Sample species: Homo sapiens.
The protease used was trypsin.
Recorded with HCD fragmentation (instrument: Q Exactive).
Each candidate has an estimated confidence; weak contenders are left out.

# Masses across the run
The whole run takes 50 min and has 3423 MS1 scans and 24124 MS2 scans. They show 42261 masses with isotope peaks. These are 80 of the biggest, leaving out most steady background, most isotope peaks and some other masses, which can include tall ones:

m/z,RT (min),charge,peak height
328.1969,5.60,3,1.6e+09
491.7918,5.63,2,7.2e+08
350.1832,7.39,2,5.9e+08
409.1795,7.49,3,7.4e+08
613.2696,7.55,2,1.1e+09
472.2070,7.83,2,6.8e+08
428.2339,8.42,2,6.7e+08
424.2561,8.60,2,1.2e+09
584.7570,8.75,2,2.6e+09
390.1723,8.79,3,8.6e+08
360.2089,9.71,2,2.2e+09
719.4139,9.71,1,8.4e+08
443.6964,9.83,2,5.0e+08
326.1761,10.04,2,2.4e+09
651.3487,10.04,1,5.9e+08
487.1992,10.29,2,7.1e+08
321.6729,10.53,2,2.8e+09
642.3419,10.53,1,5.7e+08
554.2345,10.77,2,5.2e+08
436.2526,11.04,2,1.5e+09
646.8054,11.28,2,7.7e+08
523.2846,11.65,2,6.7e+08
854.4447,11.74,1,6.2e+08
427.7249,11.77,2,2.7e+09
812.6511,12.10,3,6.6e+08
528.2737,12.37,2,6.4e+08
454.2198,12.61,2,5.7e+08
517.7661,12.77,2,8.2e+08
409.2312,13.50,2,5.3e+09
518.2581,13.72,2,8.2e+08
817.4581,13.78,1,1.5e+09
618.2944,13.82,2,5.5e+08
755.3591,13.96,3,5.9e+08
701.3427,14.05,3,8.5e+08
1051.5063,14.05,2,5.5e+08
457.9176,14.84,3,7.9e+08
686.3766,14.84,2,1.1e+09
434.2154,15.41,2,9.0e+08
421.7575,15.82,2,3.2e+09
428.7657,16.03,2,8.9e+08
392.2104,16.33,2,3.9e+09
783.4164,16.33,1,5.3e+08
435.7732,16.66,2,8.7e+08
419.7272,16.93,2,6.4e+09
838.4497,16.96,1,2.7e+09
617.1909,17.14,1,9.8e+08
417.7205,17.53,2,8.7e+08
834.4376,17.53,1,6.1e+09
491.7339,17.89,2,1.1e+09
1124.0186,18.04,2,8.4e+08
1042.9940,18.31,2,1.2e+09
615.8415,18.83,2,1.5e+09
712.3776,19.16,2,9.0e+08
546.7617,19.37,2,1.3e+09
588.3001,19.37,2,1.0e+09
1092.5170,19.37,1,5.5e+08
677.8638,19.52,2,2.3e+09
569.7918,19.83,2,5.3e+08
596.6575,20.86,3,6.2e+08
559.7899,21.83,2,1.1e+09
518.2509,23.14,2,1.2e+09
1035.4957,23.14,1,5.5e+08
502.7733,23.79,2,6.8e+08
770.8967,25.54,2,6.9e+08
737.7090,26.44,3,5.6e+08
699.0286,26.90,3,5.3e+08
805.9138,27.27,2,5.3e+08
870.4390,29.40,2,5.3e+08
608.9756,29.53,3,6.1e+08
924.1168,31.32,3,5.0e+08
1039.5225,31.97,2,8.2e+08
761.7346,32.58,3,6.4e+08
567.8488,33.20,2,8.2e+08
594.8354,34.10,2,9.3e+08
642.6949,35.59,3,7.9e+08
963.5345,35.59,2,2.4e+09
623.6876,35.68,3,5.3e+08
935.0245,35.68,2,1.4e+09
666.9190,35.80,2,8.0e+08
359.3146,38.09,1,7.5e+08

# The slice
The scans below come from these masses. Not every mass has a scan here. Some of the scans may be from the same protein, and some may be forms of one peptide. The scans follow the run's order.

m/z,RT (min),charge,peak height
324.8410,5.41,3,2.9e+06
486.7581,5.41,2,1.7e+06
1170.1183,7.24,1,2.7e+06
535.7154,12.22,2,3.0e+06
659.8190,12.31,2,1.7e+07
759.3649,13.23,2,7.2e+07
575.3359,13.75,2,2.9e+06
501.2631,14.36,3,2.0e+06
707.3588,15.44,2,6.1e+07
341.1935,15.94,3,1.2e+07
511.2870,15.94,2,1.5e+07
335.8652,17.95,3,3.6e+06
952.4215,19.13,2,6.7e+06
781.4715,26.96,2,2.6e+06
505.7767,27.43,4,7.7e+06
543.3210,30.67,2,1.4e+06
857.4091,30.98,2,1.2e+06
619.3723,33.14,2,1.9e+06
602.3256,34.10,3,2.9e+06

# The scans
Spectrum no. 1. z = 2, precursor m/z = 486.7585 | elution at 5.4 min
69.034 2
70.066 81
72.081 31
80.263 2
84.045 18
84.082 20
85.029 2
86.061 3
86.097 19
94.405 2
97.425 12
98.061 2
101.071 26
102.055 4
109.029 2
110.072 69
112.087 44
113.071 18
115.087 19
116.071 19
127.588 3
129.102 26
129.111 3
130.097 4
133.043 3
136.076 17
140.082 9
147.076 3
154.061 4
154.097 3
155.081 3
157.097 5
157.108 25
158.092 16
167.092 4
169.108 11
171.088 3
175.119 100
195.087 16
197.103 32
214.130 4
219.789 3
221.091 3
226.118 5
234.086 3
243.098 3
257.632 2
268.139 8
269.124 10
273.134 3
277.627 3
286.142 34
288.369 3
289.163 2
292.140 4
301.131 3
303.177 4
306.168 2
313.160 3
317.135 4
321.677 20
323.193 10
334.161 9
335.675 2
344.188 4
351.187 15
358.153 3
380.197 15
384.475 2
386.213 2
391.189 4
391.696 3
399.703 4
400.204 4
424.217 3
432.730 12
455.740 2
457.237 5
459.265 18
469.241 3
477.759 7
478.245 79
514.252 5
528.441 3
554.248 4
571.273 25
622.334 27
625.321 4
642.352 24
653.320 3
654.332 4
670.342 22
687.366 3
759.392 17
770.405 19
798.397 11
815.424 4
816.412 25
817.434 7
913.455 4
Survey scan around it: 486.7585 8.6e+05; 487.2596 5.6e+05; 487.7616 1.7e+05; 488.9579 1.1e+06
Assignments: y1 at 175.119, y2 at 303.177, y4 at 459.265, y5 at 622.334, y6 at 759.392, y6 2+ at 380.197, y7 at 816.412, b2 at 214.130, b3 at 351.187, b4 at 514.252, b4 2+ at 257.632, b5 at 571.273, b5 2+ at 286.142, b6 at 670.342, b6 2+ at 335.675, b7 at 798.397, b7 2+ at 399.703, y1-H2O at 157.108, y1-NH3 at 158.092, b2-NH3 at 197.103, b3-NH3 at 334.161, b5-NH3 at 554.248, b5-NH3 2+ at 277.627, b6-NH3 at 653.320, b7-NH3 2+ at 391.189, a3 at 323.193, a7 at 770.405, p-H2O 2+ at 477.759, p-NH3 2+ at 478.245, int. GV-CO at 129.102, int. GV at 157.097, int. GH-CO at 167.092, int. GH at 195.087, int. YG at 221.091, int. HY-CO at 273.134, int. HY at 301.131, int. GHY at 358.153, immonium V at 72.081, immonium Q-NH3 at 84.045, immonium Q at 101.071, immonium H at 110.072, immonium R-NH3 at 112.087, immonium Y at 136.076, b7 2+ isotope at 400.204
Putative peptide: RGHYGVQR (prob. 0.99)
Source protein: Insulin-like growth factor-binding protein 7 (IGFBP7, Q16270)

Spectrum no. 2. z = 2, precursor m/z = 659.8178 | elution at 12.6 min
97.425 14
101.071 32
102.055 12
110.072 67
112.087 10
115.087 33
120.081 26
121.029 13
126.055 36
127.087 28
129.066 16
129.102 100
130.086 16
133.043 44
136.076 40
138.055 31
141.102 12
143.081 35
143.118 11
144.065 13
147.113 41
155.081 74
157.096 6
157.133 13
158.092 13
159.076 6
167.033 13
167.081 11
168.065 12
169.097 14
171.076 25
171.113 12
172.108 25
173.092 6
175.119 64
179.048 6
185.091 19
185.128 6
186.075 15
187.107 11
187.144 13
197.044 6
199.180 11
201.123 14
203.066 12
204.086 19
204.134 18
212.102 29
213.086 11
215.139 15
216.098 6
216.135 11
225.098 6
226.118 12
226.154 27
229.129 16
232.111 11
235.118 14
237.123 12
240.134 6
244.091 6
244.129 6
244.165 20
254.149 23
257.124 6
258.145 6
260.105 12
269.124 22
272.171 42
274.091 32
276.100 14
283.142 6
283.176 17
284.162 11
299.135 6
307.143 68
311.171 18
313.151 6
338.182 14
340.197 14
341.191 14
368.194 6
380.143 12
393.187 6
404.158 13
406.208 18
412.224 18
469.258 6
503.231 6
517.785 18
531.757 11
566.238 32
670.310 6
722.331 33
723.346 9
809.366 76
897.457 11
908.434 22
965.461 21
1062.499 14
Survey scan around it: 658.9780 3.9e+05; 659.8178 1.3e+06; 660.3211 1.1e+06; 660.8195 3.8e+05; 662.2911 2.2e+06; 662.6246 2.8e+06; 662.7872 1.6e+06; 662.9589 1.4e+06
Assignments: y1 at 147.113, y2 at 307.143, y3 at 406.208, y4 at 566.238, y6 at 722.331, y7 at 809.366, y8 at 908.434, y9 at 965.461, y10 at 1062.499, y10 2+ at 531.757, b2 at 143.081, b4 at 257.124, y1-H2O at 129.102, y1-NH3 at 130.086, b6-H2O at 393.187, a2 at 115.087, a3 at 172.108, a4 at 229.129, int. GGP at 212.102, int. GVS-H2O at 226.118, int. GVS at 244.129, int. PGV at 254.149, int. GGPG at 269.124, int. AGGP at 283.142, int. GPGV at 311.171, int. SGVC[Carbamidomethyl] at 404.158, immonium C(cam) at 133.043
Putative peptide: AAGGPGVSGVC[Carbamidomethyl]VC[Carbamidomethyl]K (prob. 0.99)
Source protein: Insulin-like growth factor-binding protein 7 (IGFBP7, Q16270)

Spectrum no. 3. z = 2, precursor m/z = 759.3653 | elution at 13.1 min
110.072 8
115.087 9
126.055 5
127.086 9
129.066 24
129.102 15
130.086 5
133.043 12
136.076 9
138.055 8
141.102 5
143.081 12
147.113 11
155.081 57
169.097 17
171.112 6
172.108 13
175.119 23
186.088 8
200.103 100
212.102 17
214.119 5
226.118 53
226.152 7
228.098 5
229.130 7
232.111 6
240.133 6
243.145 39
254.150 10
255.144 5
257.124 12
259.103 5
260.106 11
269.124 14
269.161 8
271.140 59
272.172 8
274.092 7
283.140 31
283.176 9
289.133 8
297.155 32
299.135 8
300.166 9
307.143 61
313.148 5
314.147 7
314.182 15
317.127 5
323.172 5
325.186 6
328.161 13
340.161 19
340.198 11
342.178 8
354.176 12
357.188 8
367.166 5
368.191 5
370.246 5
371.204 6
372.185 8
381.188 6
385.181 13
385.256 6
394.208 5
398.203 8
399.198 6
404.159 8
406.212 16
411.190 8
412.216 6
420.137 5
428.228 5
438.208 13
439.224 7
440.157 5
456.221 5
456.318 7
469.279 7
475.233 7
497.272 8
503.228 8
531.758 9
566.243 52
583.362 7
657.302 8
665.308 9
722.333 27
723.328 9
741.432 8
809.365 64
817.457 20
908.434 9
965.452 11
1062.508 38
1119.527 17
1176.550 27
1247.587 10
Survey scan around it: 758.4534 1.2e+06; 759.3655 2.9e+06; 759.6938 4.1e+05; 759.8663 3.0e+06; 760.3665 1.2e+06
Relative to scan 2, this peptide measures about 199.10 Da heavier. Shared peaks include scan 2's y3, y4, y6, y7, y8, y9, y10 and y10 2+. Moved by the same mass: that scan's b2 to 342.178 (b5 here), b4 to 456.221 (b7 here).
Assignments: y1 at 147.113, y2 at 307.143, y3 at 406.212, y4 at 566.243, y5 at 665.308, y6 at 722.333, y7 at 809.365, y8 at 908.434, y9 at 965.452, y10 at 1062.508, y10 2+ at 531.758, y11 at 1119.527, y12 at 1176.550, y13 at 1247.587, b2 at 129.066, b3 at 200.103, b4 at 271.140, b5 at 342.178, b6 at 399.198, b7 at 456.221, y1-H2O at 129.102, y1-NH3 at 130.086, y2-H2O at 289.133, b6-H2O at 381.188, b7-H2O at 438.208, a3 at 172.108, a4 at 243.145, a5 at 314.182, a6 at 371.204, a7 at 428.228, int. AA-CO at 115.087, int. GP-CO at 127.086, int. AA at 143.081, int. GP at 155.081, int. AGG at 186.088, int. GGP at 212.102, int. AAA at 214.119, int. VC[Carbamidomethyl]-CO at 232.111, int. PGV at 254.150, int. AAGG at 257.124, int. VC[Carbamidomethyl] at 260.106, int. GGPG at 269.124, int. AGGP at 283.140, int. GVC[Carbamidomethyl] at 317.127, int. PGVSG at 398.203, int. SGVC[Carbamidomethyl] at 404.159, int. C[Carbamidomethyl]VC[Carbamidomethyl] at 420.137, int. PGVSGV at 497.272, immonium C(cam) at 133.043
Putative peptide: AGAAAGGPGVSGVC[Carbamidomethyl]VC[Carbamidomethyl]K (prob. 0.99)
Source protein: Insulin-like growth factor-binding protein 7 (IGFBP7, Q16270)

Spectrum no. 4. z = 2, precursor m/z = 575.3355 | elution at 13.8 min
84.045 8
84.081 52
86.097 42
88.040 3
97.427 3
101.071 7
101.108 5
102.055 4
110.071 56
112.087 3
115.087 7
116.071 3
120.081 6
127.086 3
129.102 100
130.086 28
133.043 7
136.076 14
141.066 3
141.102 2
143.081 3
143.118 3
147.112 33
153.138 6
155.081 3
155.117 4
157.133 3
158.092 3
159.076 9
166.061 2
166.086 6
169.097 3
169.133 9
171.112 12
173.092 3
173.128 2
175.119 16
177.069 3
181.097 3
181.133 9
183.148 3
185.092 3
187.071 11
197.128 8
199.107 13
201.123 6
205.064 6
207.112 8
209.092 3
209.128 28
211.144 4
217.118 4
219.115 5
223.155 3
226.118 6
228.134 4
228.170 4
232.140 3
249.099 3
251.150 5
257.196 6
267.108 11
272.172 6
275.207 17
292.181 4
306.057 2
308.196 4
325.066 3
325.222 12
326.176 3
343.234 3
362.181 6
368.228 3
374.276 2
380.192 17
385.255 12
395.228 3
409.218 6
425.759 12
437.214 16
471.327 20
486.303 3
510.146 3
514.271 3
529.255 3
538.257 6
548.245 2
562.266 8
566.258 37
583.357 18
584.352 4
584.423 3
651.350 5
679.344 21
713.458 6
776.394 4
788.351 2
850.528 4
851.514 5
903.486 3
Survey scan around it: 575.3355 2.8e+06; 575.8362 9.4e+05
Assignments: y1 at 147.112, y2 at 275.207, y3 at 374.276, y4 at 471.327, y5 at 584.423, y6 at 713.458, y7 at 850.528, y7 2+ at 425.759, b2 at 187.071, b4 at 437.214, b5 at 566.258, b6 at 679.344, b7 at 776.394, y1-H2O at 129.102, y1-NH3 at 130.086, y2-H2O at 257.196, b5-H2O at 548.245, a1 at 88.040, a2 at 159.076, a4 at 409.218, a6 at 651.350, int. PVK at 325.222, int. LHE-H2O at 362.181, int. LHE at 380.192, immonium E-H2O at 84.045, immonium K-NH3 at 84.081, immonium L/I at 86.097, immonium K at 101.108, immonium E at 102.055, immonium H at 110.071
Putative peptide: DALHEIPVKK (prob. 0.99)
Source protein: Insulin-like growth factor-binding protein 7 (IGFBP7, Q16270)

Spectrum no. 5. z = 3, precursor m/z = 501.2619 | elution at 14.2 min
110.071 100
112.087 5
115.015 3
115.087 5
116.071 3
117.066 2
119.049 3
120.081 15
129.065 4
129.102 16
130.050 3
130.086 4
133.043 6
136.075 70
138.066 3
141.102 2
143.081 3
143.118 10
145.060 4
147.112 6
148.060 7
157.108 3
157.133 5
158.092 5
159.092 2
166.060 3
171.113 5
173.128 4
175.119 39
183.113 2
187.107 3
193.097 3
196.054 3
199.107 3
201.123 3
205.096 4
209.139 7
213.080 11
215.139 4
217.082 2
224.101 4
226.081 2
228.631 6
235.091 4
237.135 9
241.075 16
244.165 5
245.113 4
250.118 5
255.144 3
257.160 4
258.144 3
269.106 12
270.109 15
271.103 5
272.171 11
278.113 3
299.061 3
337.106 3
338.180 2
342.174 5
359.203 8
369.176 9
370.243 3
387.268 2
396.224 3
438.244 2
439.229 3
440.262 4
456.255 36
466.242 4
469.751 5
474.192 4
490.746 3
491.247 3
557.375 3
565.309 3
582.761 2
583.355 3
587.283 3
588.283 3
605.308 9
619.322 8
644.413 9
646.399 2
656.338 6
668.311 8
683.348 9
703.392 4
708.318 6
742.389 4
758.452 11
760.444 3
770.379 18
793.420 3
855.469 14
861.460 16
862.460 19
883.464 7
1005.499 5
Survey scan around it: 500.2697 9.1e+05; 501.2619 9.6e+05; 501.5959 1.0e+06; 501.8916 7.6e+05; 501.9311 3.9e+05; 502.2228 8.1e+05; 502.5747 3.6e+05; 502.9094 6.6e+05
Assignments: y1 at 175.119, y3 at 359.203, y4 at 456.255, y4 2+ at 228.631, y5 at 619.322, b4 at 440.262, b6 at 656.338, b7 at 770.379, b8 at 883.464, y1-H2O at 157.108, y1-NH3 at 158.092, y3-NH3 at 342.174, y4-H2O at 438.244, y4-NH3 at 439.229, b2-NH3 at 237.135, b5-H2O 2+ at 255.144, a7 at 742.389, a8 at 855.469, immonium R-NH3 at 112.087, immonium Y at 136.075
Putative peptide: RPSVSENLYPPSR (prob. 0.98)
Source protein: Coiled-coil domain-containing protein 80 (CCDC80, Q76M96)

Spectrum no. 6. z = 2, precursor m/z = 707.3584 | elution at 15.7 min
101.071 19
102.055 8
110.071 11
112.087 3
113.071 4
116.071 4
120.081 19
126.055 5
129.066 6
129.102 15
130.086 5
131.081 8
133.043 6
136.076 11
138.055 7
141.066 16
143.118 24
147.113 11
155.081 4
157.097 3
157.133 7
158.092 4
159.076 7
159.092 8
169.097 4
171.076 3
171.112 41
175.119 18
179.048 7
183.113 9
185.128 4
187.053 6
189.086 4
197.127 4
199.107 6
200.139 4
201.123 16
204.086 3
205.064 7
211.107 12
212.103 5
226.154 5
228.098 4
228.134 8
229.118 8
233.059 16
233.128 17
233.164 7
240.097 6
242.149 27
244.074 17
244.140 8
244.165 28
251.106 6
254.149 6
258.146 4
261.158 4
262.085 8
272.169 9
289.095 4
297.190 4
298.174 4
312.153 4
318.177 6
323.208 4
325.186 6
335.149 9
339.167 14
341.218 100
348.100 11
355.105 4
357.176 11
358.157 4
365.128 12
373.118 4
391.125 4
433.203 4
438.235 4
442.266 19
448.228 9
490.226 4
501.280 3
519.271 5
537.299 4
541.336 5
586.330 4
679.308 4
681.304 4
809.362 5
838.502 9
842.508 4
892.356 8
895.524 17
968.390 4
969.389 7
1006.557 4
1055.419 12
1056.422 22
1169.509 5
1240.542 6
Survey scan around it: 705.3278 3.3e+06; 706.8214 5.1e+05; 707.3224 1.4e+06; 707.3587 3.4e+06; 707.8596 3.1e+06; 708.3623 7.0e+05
Assignments: y1 at 147.113, y2 at 244.165, y3 at 341.218, y4 at 442.266, y5 at 541.336, y8 at 838.502, y9 at 895.524, b2 at 262.085, b3 at 391.125, y1-H2O at 129.102, y1-NH3 at 130.086, y2-H2O at 226.154, y3-H2O at 323.208, y10-NH3 at 1006.557, b2-H2O at 244.074, b3-H2O at 373.118, int. PSI at 298.174, immonium Q at 101.071, immonium E at 102.055, immonium C(cam) at 133.043
Putative peptide: TC[Carbamidomethyl]EQGPSIVTPPK (prob. 0.99)
Source protein: Insulin-like growth factor-binding protein 7 (IGFBP7, Q16270)

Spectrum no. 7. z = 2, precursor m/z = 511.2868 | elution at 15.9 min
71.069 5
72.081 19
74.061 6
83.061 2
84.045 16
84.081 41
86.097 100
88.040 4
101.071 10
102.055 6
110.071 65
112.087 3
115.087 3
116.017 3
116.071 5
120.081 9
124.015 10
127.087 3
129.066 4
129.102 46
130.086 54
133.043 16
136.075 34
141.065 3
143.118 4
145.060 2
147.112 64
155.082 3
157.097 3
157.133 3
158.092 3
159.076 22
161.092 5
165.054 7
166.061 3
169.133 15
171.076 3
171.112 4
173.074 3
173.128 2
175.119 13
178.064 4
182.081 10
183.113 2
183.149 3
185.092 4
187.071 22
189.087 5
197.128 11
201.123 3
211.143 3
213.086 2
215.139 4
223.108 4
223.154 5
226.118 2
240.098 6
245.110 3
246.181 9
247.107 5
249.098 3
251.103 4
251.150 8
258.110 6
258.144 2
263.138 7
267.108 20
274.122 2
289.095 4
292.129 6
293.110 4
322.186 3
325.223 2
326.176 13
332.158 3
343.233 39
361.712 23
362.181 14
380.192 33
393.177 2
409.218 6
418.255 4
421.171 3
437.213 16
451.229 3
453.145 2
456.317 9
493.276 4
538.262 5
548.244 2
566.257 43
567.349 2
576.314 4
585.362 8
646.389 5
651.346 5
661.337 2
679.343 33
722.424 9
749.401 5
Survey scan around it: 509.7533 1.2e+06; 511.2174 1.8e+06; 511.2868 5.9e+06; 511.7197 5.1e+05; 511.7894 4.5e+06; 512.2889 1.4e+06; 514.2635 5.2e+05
Relative to scan 4, this peptide measures about 128.10 Da lighter. Shared peaks include that scan's b2, b4, b5, b6 and y1. Shifted by that mass: that scan's y3 to 246.181 (y2 here), y4 to 343.233 (y3 here), y5 to 456.317 (y4 here), y6 to 585.362 (y5 here), y7 to 722.424 (y6 here).
Assignments: y1 at 147.112, y2 at 246.181, y3 at 343.233, y4 at 456.317, y5 at 585.362, y6 at 722.424, y6 2+ at 361.712, y7 2+ at 418.255, b2 at 187.071, b4 at 437.213, b5 at 566.257, b6 at 679.343, y1-H2O at 129.102, y1-NH3 at 130.086, y3-H2O at 325.223, y5-H2O at 567.349, b5-H2O at 548.244, a1 at 88.040, a2 at 159.076, a4 at 409.218, a5 at 538.262, a6 at 651.346, int. PV-CO at 169.133, int. IP-CO at 183.149, int. PV at 197.128, int. IP at 211.143, int. LH-CO at 223.154, int. HE-H2O at 249.098, int. LH at 251.150, int. HE at 267.108, int. ALH at 322.186, int. LHE-H2O at 362.181, int. LHE at 380.192, int. ALHE at 451.229, int. LHEI at 493.276, immonium V at 72.081, immonium E-H2O at 84.045, immonium K-NH3 at 84.081, immonium L/I at 86.097, immonium E at 102.055, immonium H at 110.071
Putative peptide: DALHEIPVK (prob. 0.99)
Source protein: Insulin-like growth factor-binding protein 7 (IGFBP7, Q16270)

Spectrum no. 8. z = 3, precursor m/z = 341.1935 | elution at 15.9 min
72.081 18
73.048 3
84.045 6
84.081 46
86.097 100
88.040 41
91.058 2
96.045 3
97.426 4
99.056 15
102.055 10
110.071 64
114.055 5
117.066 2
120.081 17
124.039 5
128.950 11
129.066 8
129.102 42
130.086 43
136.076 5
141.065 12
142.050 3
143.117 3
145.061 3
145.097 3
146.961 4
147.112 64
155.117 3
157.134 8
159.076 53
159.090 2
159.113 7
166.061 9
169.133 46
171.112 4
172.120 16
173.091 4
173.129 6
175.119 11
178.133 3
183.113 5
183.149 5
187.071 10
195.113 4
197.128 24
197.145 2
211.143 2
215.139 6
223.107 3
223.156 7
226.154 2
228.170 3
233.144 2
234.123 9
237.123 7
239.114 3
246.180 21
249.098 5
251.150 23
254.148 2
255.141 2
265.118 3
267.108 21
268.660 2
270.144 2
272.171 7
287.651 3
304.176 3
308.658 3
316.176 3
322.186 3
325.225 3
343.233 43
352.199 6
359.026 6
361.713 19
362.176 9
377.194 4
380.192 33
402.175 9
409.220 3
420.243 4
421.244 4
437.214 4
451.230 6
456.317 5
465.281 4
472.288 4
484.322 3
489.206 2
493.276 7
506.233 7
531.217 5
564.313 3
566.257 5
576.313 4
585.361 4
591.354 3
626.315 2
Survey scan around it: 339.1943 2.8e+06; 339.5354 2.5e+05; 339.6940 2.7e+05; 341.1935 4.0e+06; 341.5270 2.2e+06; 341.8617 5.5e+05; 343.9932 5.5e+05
Same neutral mass as scan 7, at another charge and at about the same time. Recurring here: that scan's b4, b5, y1, y2, y3, y4, y5 and y6 2+.
Assignments: y1 at 147.112, y2 at 246.180, y3 at 343.233, y3 2+ at 172.120, y4 at 456.317, y5 at 585.361, y6 2+ at 361.713, b2 at 187.071, b4 at 437.214, b5 at 566.257, y1-H2O at 129.102, y1-NH3 at 130.086, y2-H2O at 228.170, y3-H2O at 325.225, a1 at 88.040, a2 at 159.076, a4 at 409.220, int. PV-CO at 169.133, int. IP-CO at 183.149, int. PV at 197.128, int. IP at 211.143, int. LH-CO at 223.156, int. HE-CO at 239.114, int. HE-H2O at 249.098, int. LH at 251.150, int. HE at 267.108, int. ALH at 322.186, int. LHE at 380.192, int. ALHE at 451.230, int. LHEI at 493.276, immonium V at 72.081, immonium E-H2O at 84.045, immonium K-NH3 at 84.081, immonium L/I at 86.097, immonium E at 102.055, immonium H at 110.071
Putative peptide: DALHEIPVK (prob. 0.99)
Source protein: Insulin-like growth factor-binding protein 7 (IGFBP7, Q16270)

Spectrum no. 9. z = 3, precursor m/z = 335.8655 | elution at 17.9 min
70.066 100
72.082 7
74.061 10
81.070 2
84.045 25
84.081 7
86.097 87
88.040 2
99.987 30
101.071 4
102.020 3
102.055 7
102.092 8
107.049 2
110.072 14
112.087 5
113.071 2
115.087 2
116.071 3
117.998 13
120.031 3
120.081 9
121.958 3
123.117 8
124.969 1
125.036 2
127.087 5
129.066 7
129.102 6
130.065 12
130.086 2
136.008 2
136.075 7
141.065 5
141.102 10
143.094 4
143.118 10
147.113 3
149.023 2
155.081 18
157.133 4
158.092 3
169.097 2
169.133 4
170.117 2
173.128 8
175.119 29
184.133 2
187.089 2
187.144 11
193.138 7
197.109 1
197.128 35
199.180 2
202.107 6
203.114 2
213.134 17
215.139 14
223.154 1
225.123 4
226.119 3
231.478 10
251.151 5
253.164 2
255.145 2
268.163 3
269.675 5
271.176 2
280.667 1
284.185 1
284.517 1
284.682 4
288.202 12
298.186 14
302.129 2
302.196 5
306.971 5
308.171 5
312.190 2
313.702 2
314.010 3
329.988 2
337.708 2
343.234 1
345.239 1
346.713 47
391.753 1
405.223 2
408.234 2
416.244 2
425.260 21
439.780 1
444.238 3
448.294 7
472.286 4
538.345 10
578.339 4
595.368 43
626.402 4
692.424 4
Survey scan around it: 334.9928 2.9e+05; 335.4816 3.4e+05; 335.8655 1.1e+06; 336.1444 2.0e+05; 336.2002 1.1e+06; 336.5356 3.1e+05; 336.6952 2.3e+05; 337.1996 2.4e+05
Assignments: y1 at 175.119, y2 at 288.202, y3 at 425.260, y3 2+ at 213.134, y4 at 538.345, y4 2+ at 269.675, y5 at 595.368, y5 2+ at 298.186, y6 at 692.424, y6 2+ at 346.713, y6 3+ at 231.478, b8 2+ at 416.244, y1-NH3 at 158.092, y2-NH3 at 271.176, y3-NH3 at 408.234, y5-NH3 at 578.339, b2-H2O at 225.123, a1 at 102.055, a2 at 215.139, int. PG-CO at 127.087, int. AP-CO at 141.102, int. PG at 155.081, int. AP at 169.097, int. LH-CO at 223.154, int. APG at 226.119, int. LH at 251.151, int. PGL at 268.163, int. GLH at 308.171, int. PGLH at 405.223, immonium P at 70.066, immonium E-H2O at 84.045, immonium L/I at 86.097, immonium H at 110.072, immonium R-NH3 at 112.087
Putative peptide: ELAPGLHLR (prob. 0.99)
Source protein: Tubulointerstitial nephritis antigen-like (TINAGL1, Q9GZM7)

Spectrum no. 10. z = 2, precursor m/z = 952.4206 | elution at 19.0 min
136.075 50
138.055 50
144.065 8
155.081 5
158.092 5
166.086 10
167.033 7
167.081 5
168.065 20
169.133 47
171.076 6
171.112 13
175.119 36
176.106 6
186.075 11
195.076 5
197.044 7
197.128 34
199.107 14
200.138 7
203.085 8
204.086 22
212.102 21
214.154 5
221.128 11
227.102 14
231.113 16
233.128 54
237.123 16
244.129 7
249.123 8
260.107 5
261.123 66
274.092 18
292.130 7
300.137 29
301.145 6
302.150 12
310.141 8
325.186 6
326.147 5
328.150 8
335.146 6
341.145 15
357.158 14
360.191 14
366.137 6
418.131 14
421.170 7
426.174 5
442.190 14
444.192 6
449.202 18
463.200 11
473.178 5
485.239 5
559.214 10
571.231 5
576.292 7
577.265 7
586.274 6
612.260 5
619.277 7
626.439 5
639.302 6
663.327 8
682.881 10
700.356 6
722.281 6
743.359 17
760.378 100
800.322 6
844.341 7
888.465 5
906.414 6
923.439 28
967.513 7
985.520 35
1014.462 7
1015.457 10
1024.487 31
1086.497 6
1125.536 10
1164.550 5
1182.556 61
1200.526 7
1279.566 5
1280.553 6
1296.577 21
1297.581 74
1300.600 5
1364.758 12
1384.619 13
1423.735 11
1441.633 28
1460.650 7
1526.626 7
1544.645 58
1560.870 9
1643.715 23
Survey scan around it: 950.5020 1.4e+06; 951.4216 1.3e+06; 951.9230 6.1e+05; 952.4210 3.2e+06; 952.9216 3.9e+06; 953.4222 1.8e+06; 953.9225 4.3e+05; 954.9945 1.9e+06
Assignments: y1 at 175.119, y5 at 576.292, y6 at 663.327, y7 at 760.378, y8 at 923.439, y9 at 1024.487, y10 at 1125.536, y11 at 1182.556, y12 at 1297.581, y13 at 1384.619, y14 at 1441.633, y15 at 1544.645, y16 at 1643.715, b2 at 261.123, b3 at 360.191, b4 at 463.200, b7 at 722.281, y1-NH3 at 158.092, y8-NH3 at 906.414, y11-H2O at 1164.550, y12-H2O at 1279.566, y12-NH3 at 1280.553, y15-H2O at 1526.626, a2 at 233.128, int. PV-CO at 169.133, int. PV at 197.128, int. VC at 203.085, int. VCG at 260.107, int. PVC at 300.137, int. PVCG at 357.158, int. PVCGS at 444.192, int. TYPS at 449.202, int. PSGCQ at 473.178, int. PVCGSD at 559.214, immonium Y at 136.075
Putative peptide: YPVCGSDGTTYPSGCQLR (prob. 0.99)
Source protein: Insulin-like growth factor-binding protein 7 (IGFBP7, Q16270)

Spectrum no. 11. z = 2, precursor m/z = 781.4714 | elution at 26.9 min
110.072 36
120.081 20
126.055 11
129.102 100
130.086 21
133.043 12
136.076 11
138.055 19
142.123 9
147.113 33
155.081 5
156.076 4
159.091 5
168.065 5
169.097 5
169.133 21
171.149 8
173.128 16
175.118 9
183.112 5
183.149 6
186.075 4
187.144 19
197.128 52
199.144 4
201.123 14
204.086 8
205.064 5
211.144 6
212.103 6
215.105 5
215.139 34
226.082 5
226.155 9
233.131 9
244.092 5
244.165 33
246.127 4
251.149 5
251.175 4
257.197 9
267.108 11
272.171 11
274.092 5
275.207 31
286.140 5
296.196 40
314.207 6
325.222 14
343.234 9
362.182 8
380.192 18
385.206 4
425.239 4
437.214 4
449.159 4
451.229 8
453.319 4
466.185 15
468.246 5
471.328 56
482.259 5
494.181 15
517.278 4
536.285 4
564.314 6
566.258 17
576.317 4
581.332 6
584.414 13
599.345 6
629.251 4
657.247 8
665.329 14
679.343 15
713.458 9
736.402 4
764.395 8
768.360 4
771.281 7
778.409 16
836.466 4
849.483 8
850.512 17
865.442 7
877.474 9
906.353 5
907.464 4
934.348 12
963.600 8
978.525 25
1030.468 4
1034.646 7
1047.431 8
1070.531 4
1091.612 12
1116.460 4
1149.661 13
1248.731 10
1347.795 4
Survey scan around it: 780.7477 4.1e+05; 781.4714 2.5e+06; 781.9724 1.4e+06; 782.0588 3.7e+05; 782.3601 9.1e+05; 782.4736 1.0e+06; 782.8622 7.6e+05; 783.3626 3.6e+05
Against scan 4, the neutral mass is about 412.27 Da heavier. Recurring here: scan 4's y1, y2, y4, y5, y6 and y7. Moved by the same mass: scan 4's b2 to 599.345 (b6 here), b4 to 849.483 (b8 here), b5 to 978.525 (b9 here), b6 to 1091.612 (b10 here).
Assignments: y1 at 147.113, y2 at 275.207, y4 at 471.328, y5 at 584.414, y6 at 713.458, y7 at 850.512, y8 at 963.600, y9 at 1034.646, y10 at 1149.661, y11 at 1248.731, y12 at 1347.795, b2 at 215.139, b3 at 314.207, b6 at 599.345, b8 at 849.483, b9 at 978.525, b10 at 1091.612, y1-H2O at 129.102, y1-NH3 at 130.086, y2-H2O at 257.197, y4-H2O at 453.319, b2-H2O at 197.128, b3-H2O at 296.196, b6-H2O at 581.332, a2 at 187.144, int. VDA at 286.140, int. PVK at 325.222, int. LHE-H2O at 362.182, int. LHE at 380.192, int. VVDA at 385.206, int. DALH at 437.214, int. ALHE at 451.229, immonium H at 110.072
Putative peptide: ITVVDALHEIPVKK (prob. 0.99)
Source protein: Insulin-like growth factor-binding protein 7 (IGFBP7, Q16270)

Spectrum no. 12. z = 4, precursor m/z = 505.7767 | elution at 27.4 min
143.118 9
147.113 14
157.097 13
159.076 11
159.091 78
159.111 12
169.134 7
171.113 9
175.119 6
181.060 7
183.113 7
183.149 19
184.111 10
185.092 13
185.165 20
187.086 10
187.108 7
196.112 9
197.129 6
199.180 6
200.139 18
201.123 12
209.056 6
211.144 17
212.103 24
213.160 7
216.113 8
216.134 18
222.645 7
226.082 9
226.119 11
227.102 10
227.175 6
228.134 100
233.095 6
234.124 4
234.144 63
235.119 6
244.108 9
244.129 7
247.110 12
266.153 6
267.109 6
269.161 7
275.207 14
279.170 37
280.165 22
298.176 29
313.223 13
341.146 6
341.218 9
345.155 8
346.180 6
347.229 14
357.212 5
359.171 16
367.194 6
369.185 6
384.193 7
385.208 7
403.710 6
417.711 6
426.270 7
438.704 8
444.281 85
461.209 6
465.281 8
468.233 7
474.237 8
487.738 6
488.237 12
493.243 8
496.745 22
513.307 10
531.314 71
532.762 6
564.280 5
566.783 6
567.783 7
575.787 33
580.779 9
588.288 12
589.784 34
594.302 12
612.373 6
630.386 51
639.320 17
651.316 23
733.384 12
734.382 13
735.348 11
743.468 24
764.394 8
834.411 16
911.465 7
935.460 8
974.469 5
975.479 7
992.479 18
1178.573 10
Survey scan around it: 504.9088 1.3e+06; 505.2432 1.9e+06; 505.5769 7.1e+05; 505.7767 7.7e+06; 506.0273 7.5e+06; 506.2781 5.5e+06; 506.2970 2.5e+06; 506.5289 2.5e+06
Assignments: y1 at 147.113, y2 at 234.144, y3 at 347.229, y4 at 444.281, y4 2+ at 222.645, y5 at 531.314, y6 at 630.386, y7 at 743.468, b3 at 212.103, b4 at 341.146, b7 at 735.348, b8 at 834.411, b8 2+ at 417.711, b9 at 935.460, b9 2+ at 468.233, b10 at 992.479, b10 2+ at 496.745, b11 at 1178.573, b11 2+ at 589.784, b12 2+ at 639.320, y2-H2O at 216.134, y4-H2O at 426.270, y5-H2O at 513.307, y6-H2O at 612.373, b5-H2O 2+ at 226.119, b6-H2O at 588.288, b7-H2O 2+ at 359.171, b10-H2O at 974.469, b10-H2O 2+ at 487.738, b10-NH3 2+ at 488.237, b11-H2O 2+ at 580.779, a3 at 184.111, int. SP-CO at 157.097, int. TG at 159.076, int. VS-CO at 159.111, int. VT-H2O at 183.113, int. PL-CO at 183.149, int. SP at 185.092, int. VL-CO at 185.165, int. VS at 187.108, int. VT at 201.123, int. PL at 211.144, int. VL at 213.160, int. GW-CO at 216.113, int. PE at 227.102, int. GW at 244.108, int. HE at 267.109, int. SPL-H2O at 280.165, int. SPL at 298.176, int. TGW at 345.155, int. SPLS at 385.208, immonium W at 159.091, b10-H2O isotope at 975.479
Putative peptide: GGPEKHEVTGWVLVSPLSK (prob. 0.99)
Source protein: Insulin-like growth factor-binding protein 7 (IGFBP7, Q16270)

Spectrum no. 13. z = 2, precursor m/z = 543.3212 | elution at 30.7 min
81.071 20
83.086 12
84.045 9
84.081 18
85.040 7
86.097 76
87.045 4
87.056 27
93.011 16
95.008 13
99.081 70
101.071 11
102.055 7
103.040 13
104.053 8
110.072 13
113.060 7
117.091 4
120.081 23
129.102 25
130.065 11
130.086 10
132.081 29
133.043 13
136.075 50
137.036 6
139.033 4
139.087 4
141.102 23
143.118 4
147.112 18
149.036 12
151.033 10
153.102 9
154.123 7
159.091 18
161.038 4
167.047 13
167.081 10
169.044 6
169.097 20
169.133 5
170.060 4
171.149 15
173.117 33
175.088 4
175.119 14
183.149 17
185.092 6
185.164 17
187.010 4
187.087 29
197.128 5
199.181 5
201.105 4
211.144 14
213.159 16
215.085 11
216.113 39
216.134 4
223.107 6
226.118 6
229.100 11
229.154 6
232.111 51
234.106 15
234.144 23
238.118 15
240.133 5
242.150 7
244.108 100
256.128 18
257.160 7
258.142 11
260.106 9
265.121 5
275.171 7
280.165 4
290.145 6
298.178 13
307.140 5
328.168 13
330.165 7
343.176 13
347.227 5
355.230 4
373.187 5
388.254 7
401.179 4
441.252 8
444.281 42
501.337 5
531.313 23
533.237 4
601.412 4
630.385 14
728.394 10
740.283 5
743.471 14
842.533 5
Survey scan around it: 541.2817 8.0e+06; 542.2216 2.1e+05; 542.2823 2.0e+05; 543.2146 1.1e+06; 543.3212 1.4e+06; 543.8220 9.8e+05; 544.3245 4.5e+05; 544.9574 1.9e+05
Against scan 12, the neutral mass is about 934.45 Da lighter. The peaks in common include that scan's y1, y2, y3, y4, y5, y6 and y7.
Assignments: y1 at 147.112, y2 at 234.144, y3 at 347.227, y4 at 444.281, y5 at 531.313, y6 at 630.385, y7 at 743.471, y8 at 842.533, b2 at 244.108, b3 at 343.176, y1-H2O at 129.102, y1-NH3 at 130.086, y2-H2O at 216.134, a2 at 216.113, int. SPL-H2O at 280.165, int. SPL at 298.178, immonium K-NH3 at 84.081, immonium L/I at 86.097, immonium W at 159.091
Putative peptide: GWVLVSPLSK (prob. 0.99)
Source protein: Insulin-like growth factor-binding protein 7 (IGFBP7, Q16270)

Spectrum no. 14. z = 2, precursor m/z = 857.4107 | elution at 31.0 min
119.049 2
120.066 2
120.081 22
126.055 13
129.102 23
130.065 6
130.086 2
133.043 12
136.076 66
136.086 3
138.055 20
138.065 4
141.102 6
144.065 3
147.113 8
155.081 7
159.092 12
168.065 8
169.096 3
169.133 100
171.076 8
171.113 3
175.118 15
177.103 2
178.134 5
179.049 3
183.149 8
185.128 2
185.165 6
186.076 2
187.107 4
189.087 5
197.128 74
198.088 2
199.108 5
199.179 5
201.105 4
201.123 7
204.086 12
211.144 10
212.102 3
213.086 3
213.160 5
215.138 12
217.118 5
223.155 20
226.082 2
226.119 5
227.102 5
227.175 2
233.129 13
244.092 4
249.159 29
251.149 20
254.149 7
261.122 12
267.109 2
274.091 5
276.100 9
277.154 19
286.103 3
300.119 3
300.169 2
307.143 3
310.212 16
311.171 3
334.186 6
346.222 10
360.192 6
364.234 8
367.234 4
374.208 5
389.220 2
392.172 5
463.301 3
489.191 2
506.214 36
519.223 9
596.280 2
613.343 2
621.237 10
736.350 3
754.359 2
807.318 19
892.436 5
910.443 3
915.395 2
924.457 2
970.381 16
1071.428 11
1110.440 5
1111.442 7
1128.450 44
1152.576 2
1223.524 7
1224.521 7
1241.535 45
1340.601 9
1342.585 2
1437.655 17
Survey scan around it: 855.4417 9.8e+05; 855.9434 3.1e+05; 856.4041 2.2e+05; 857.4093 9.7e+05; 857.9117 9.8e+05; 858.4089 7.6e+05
Assignments: y1 at 175.118, y3 at 392.172, y4 at 506.214, y5 at 621.237, y6 at 807.318, y7 at 970.381, y8 at 1071.428, y9 at 1128.450, y10 at 1241.535, y11 at 1340.601, y12 at 1437.655, b2 at 277.154, b3 at 374.208, y4-NH3 at 489.191, y9-H2O at 1110.440, y10-H2O at 1223.524, a2 at 249.159, int. PVL at 310.212, int. YPV at 360.192, int. PVLG at 367.234, immonium Y at 136.076, immonium W at 159.092, y9-H2O isotope at 1111.442, y10-H2O isotope at 1224.521
Putative peptide: IYPVLGTYWDNCNR (prob. 0.99)
Source protein: Tubulointerstitial nephritis antigen-like (TINAGL1, Q9GZM7)

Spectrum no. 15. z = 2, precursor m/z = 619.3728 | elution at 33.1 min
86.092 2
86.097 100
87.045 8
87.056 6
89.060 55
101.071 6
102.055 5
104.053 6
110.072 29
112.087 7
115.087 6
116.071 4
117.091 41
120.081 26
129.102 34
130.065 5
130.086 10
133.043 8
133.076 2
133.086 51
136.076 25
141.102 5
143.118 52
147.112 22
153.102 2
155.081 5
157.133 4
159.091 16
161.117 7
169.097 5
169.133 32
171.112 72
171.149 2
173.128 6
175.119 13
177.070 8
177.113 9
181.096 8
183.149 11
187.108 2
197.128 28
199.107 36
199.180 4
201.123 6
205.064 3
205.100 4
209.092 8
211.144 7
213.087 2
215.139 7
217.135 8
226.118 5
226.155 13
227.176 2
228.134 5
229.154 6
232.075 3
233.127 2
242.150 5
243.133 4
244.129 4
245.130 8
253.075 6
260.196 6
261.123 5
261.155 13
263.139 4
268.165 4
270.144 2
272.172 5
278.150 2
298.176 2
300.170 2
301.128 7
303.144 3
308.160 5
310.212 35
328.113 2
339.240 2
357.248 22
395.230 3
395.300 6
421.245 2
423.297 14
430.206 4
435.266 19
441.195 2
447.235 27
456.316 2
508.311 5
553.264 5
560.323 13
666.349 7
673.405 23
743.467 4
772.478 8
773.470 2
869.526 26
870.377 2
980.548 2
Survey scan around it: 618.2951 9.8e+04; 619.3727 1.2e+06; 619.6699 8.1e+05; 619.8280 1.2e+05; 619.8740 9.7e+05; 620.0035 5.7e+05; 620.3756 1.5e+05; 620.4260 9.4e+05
Assignments: y1 at 147.112, y2 at 261.155, y3 at 447.235, y4 at 560.323, y5 at 673.405, y6 at 772.478, y7 at 869.526, y7 2+ at 435.266, b2 at 171.112, b3 at 268.165, y1-H2O at 129.102, y1-NH3 at 130.086, y2-NH3 at 244.129, y3-NH3 at 430.206, b2-H2O at 153.102, a2 at 143.118, int. TPV at 298.176, int. PVL at 310.212, int. PTPV at 395.230, int. PVLI at 423.297, int. PTPVL at 508.311, immonium L/I at 86.097, immonium N at 87.056, immonium W at 159.091
Putative peptide: GIPTPVLIWNK (prob. 0.99)
Source protein: Insulin-like growth factor-binding protein 7 (IGFBP7, Q16270)

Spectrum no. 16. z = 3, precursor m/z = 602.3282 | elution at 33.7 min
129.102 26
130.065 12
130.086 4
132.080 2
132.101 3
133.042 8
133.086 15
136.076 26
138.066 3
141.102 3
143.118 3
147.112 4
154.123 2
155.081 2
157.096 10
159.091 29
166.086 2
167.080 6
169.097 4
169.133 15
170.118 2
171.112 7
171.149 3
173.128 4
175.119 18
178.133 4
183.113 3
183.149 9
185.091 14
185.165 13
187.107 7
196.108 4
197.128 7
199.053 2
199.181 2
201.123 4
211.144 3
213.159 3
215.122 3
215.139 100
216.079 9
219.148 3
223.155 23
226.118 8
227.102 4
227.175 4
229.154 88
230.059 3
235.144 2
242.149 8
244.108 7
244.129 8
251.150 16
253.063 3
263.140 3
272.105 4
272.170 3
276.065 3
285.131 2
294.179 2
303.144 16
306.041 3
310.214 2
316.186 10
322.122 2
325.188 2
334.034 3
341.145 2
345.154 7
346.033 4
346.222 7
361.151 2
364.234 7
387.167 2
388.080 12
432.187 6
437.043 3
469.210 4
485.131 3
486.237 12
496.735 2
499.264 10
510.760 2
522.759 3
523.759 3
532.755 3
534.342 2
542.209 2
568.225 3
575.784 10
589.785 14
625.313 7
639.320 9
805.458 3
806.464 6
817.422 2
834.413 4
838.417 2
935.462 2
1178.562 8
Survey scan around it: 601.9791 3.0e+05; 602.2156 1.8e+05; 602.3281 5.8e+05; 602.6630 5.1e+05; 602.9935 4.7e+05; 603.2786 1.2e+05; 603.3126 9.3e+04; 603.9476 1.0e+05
Relative to scan 12, the neutral mass is about 215.11 Da lighter. Recurring here: scan 12's b4, b8, b9, b10 2+, b11, b11 2+ and b12 2+.
Assignments: y1 at 132.101, y2 at 229.154, y3 at 316.186, b4 at 341.145, b8 at 834.413, b9 at 935.462, b10 2+ at 496.735, b11 at 1178.562, b11 2+ at 589.785, b12 2+ at 639.320, y2-H2O at 211.144, b5-H2O 2+ at 226.118, int. TGW at 345.154, immonium W at 159.091
Putative peptide: GGPEKHEVTGWVLVSPL (prob. 0.99)
Source protein: Insulin-like growth factor-binding protein 7 (IGFBP7, Q16270)

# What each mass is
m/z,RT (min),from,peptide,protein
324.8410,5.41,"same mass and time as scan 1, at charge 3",RGHYGVQR,IGFBP7
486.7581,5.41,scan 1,RGHYGVQR,IGFBP7
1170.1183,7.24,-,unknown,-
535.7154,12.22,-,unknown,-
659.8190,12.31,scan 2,AAGGPGVSGVC[Carbamidomethyl]VC[Carbamidomethyl]K,IGFBP7
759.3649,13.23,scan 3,AGAAAGGPGVSGVC[Carbamidomethyl]VC[Carbamidomethyl]K,IGFBP7
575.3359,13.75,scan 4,DALHEIPVKK,IGFBP7
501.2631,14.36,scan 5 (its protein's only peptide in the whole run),RPSVSENLYPPSR,CCDC80 (rests on one peptide)
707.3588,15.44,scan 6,TC[Carbamidomethyl]EQGPSIVTPPK,IGFBP7
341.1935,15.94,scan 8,DALHEIPVK,IGFBP7
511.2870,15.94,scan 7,DALHEIPVK,IGFBP7
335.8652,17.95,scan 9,ELAPGLHLR,TINAGL1
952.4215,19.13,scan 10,YPVCGSDGTTYPSGCQLR,IGFBP7
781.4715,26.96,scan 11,ITVVDALHEIPVKK,IGFBP7
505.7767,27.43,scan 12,GGPEKHEVTGWVLVSPLSK,IGFBP7
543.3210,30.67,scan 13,GWVLVSPLSK,IGFBP7
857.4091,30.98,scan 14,IYPVLGTYWDNCNR,TINAGL1
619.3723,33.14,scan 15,GIPTPVLIWNK,IGFBP7
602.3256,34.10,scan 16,GGPEKHEVTGWVLVSPL,IGFBP7

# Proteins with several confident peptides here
- Scans 1, 2, 3, 4, 6, 7, 8, 10, 11, 12, 13, 15 and 16: 12 peptides of Insulin-like growth factor-binding protein 7 (IGFBP7, Q16270). These scans cover residues 98-114, 117-134, 155-167, 185-195, 198-205, 222-240 and 263-276 of its 282 residues.
- Scans 9 and 14: 2 peptides of Tubulointerstitial nephritis antigen-like (TINAGL1, Q9GZM7). These scans cover residues 30-38 and 111-124 of its 467 residues.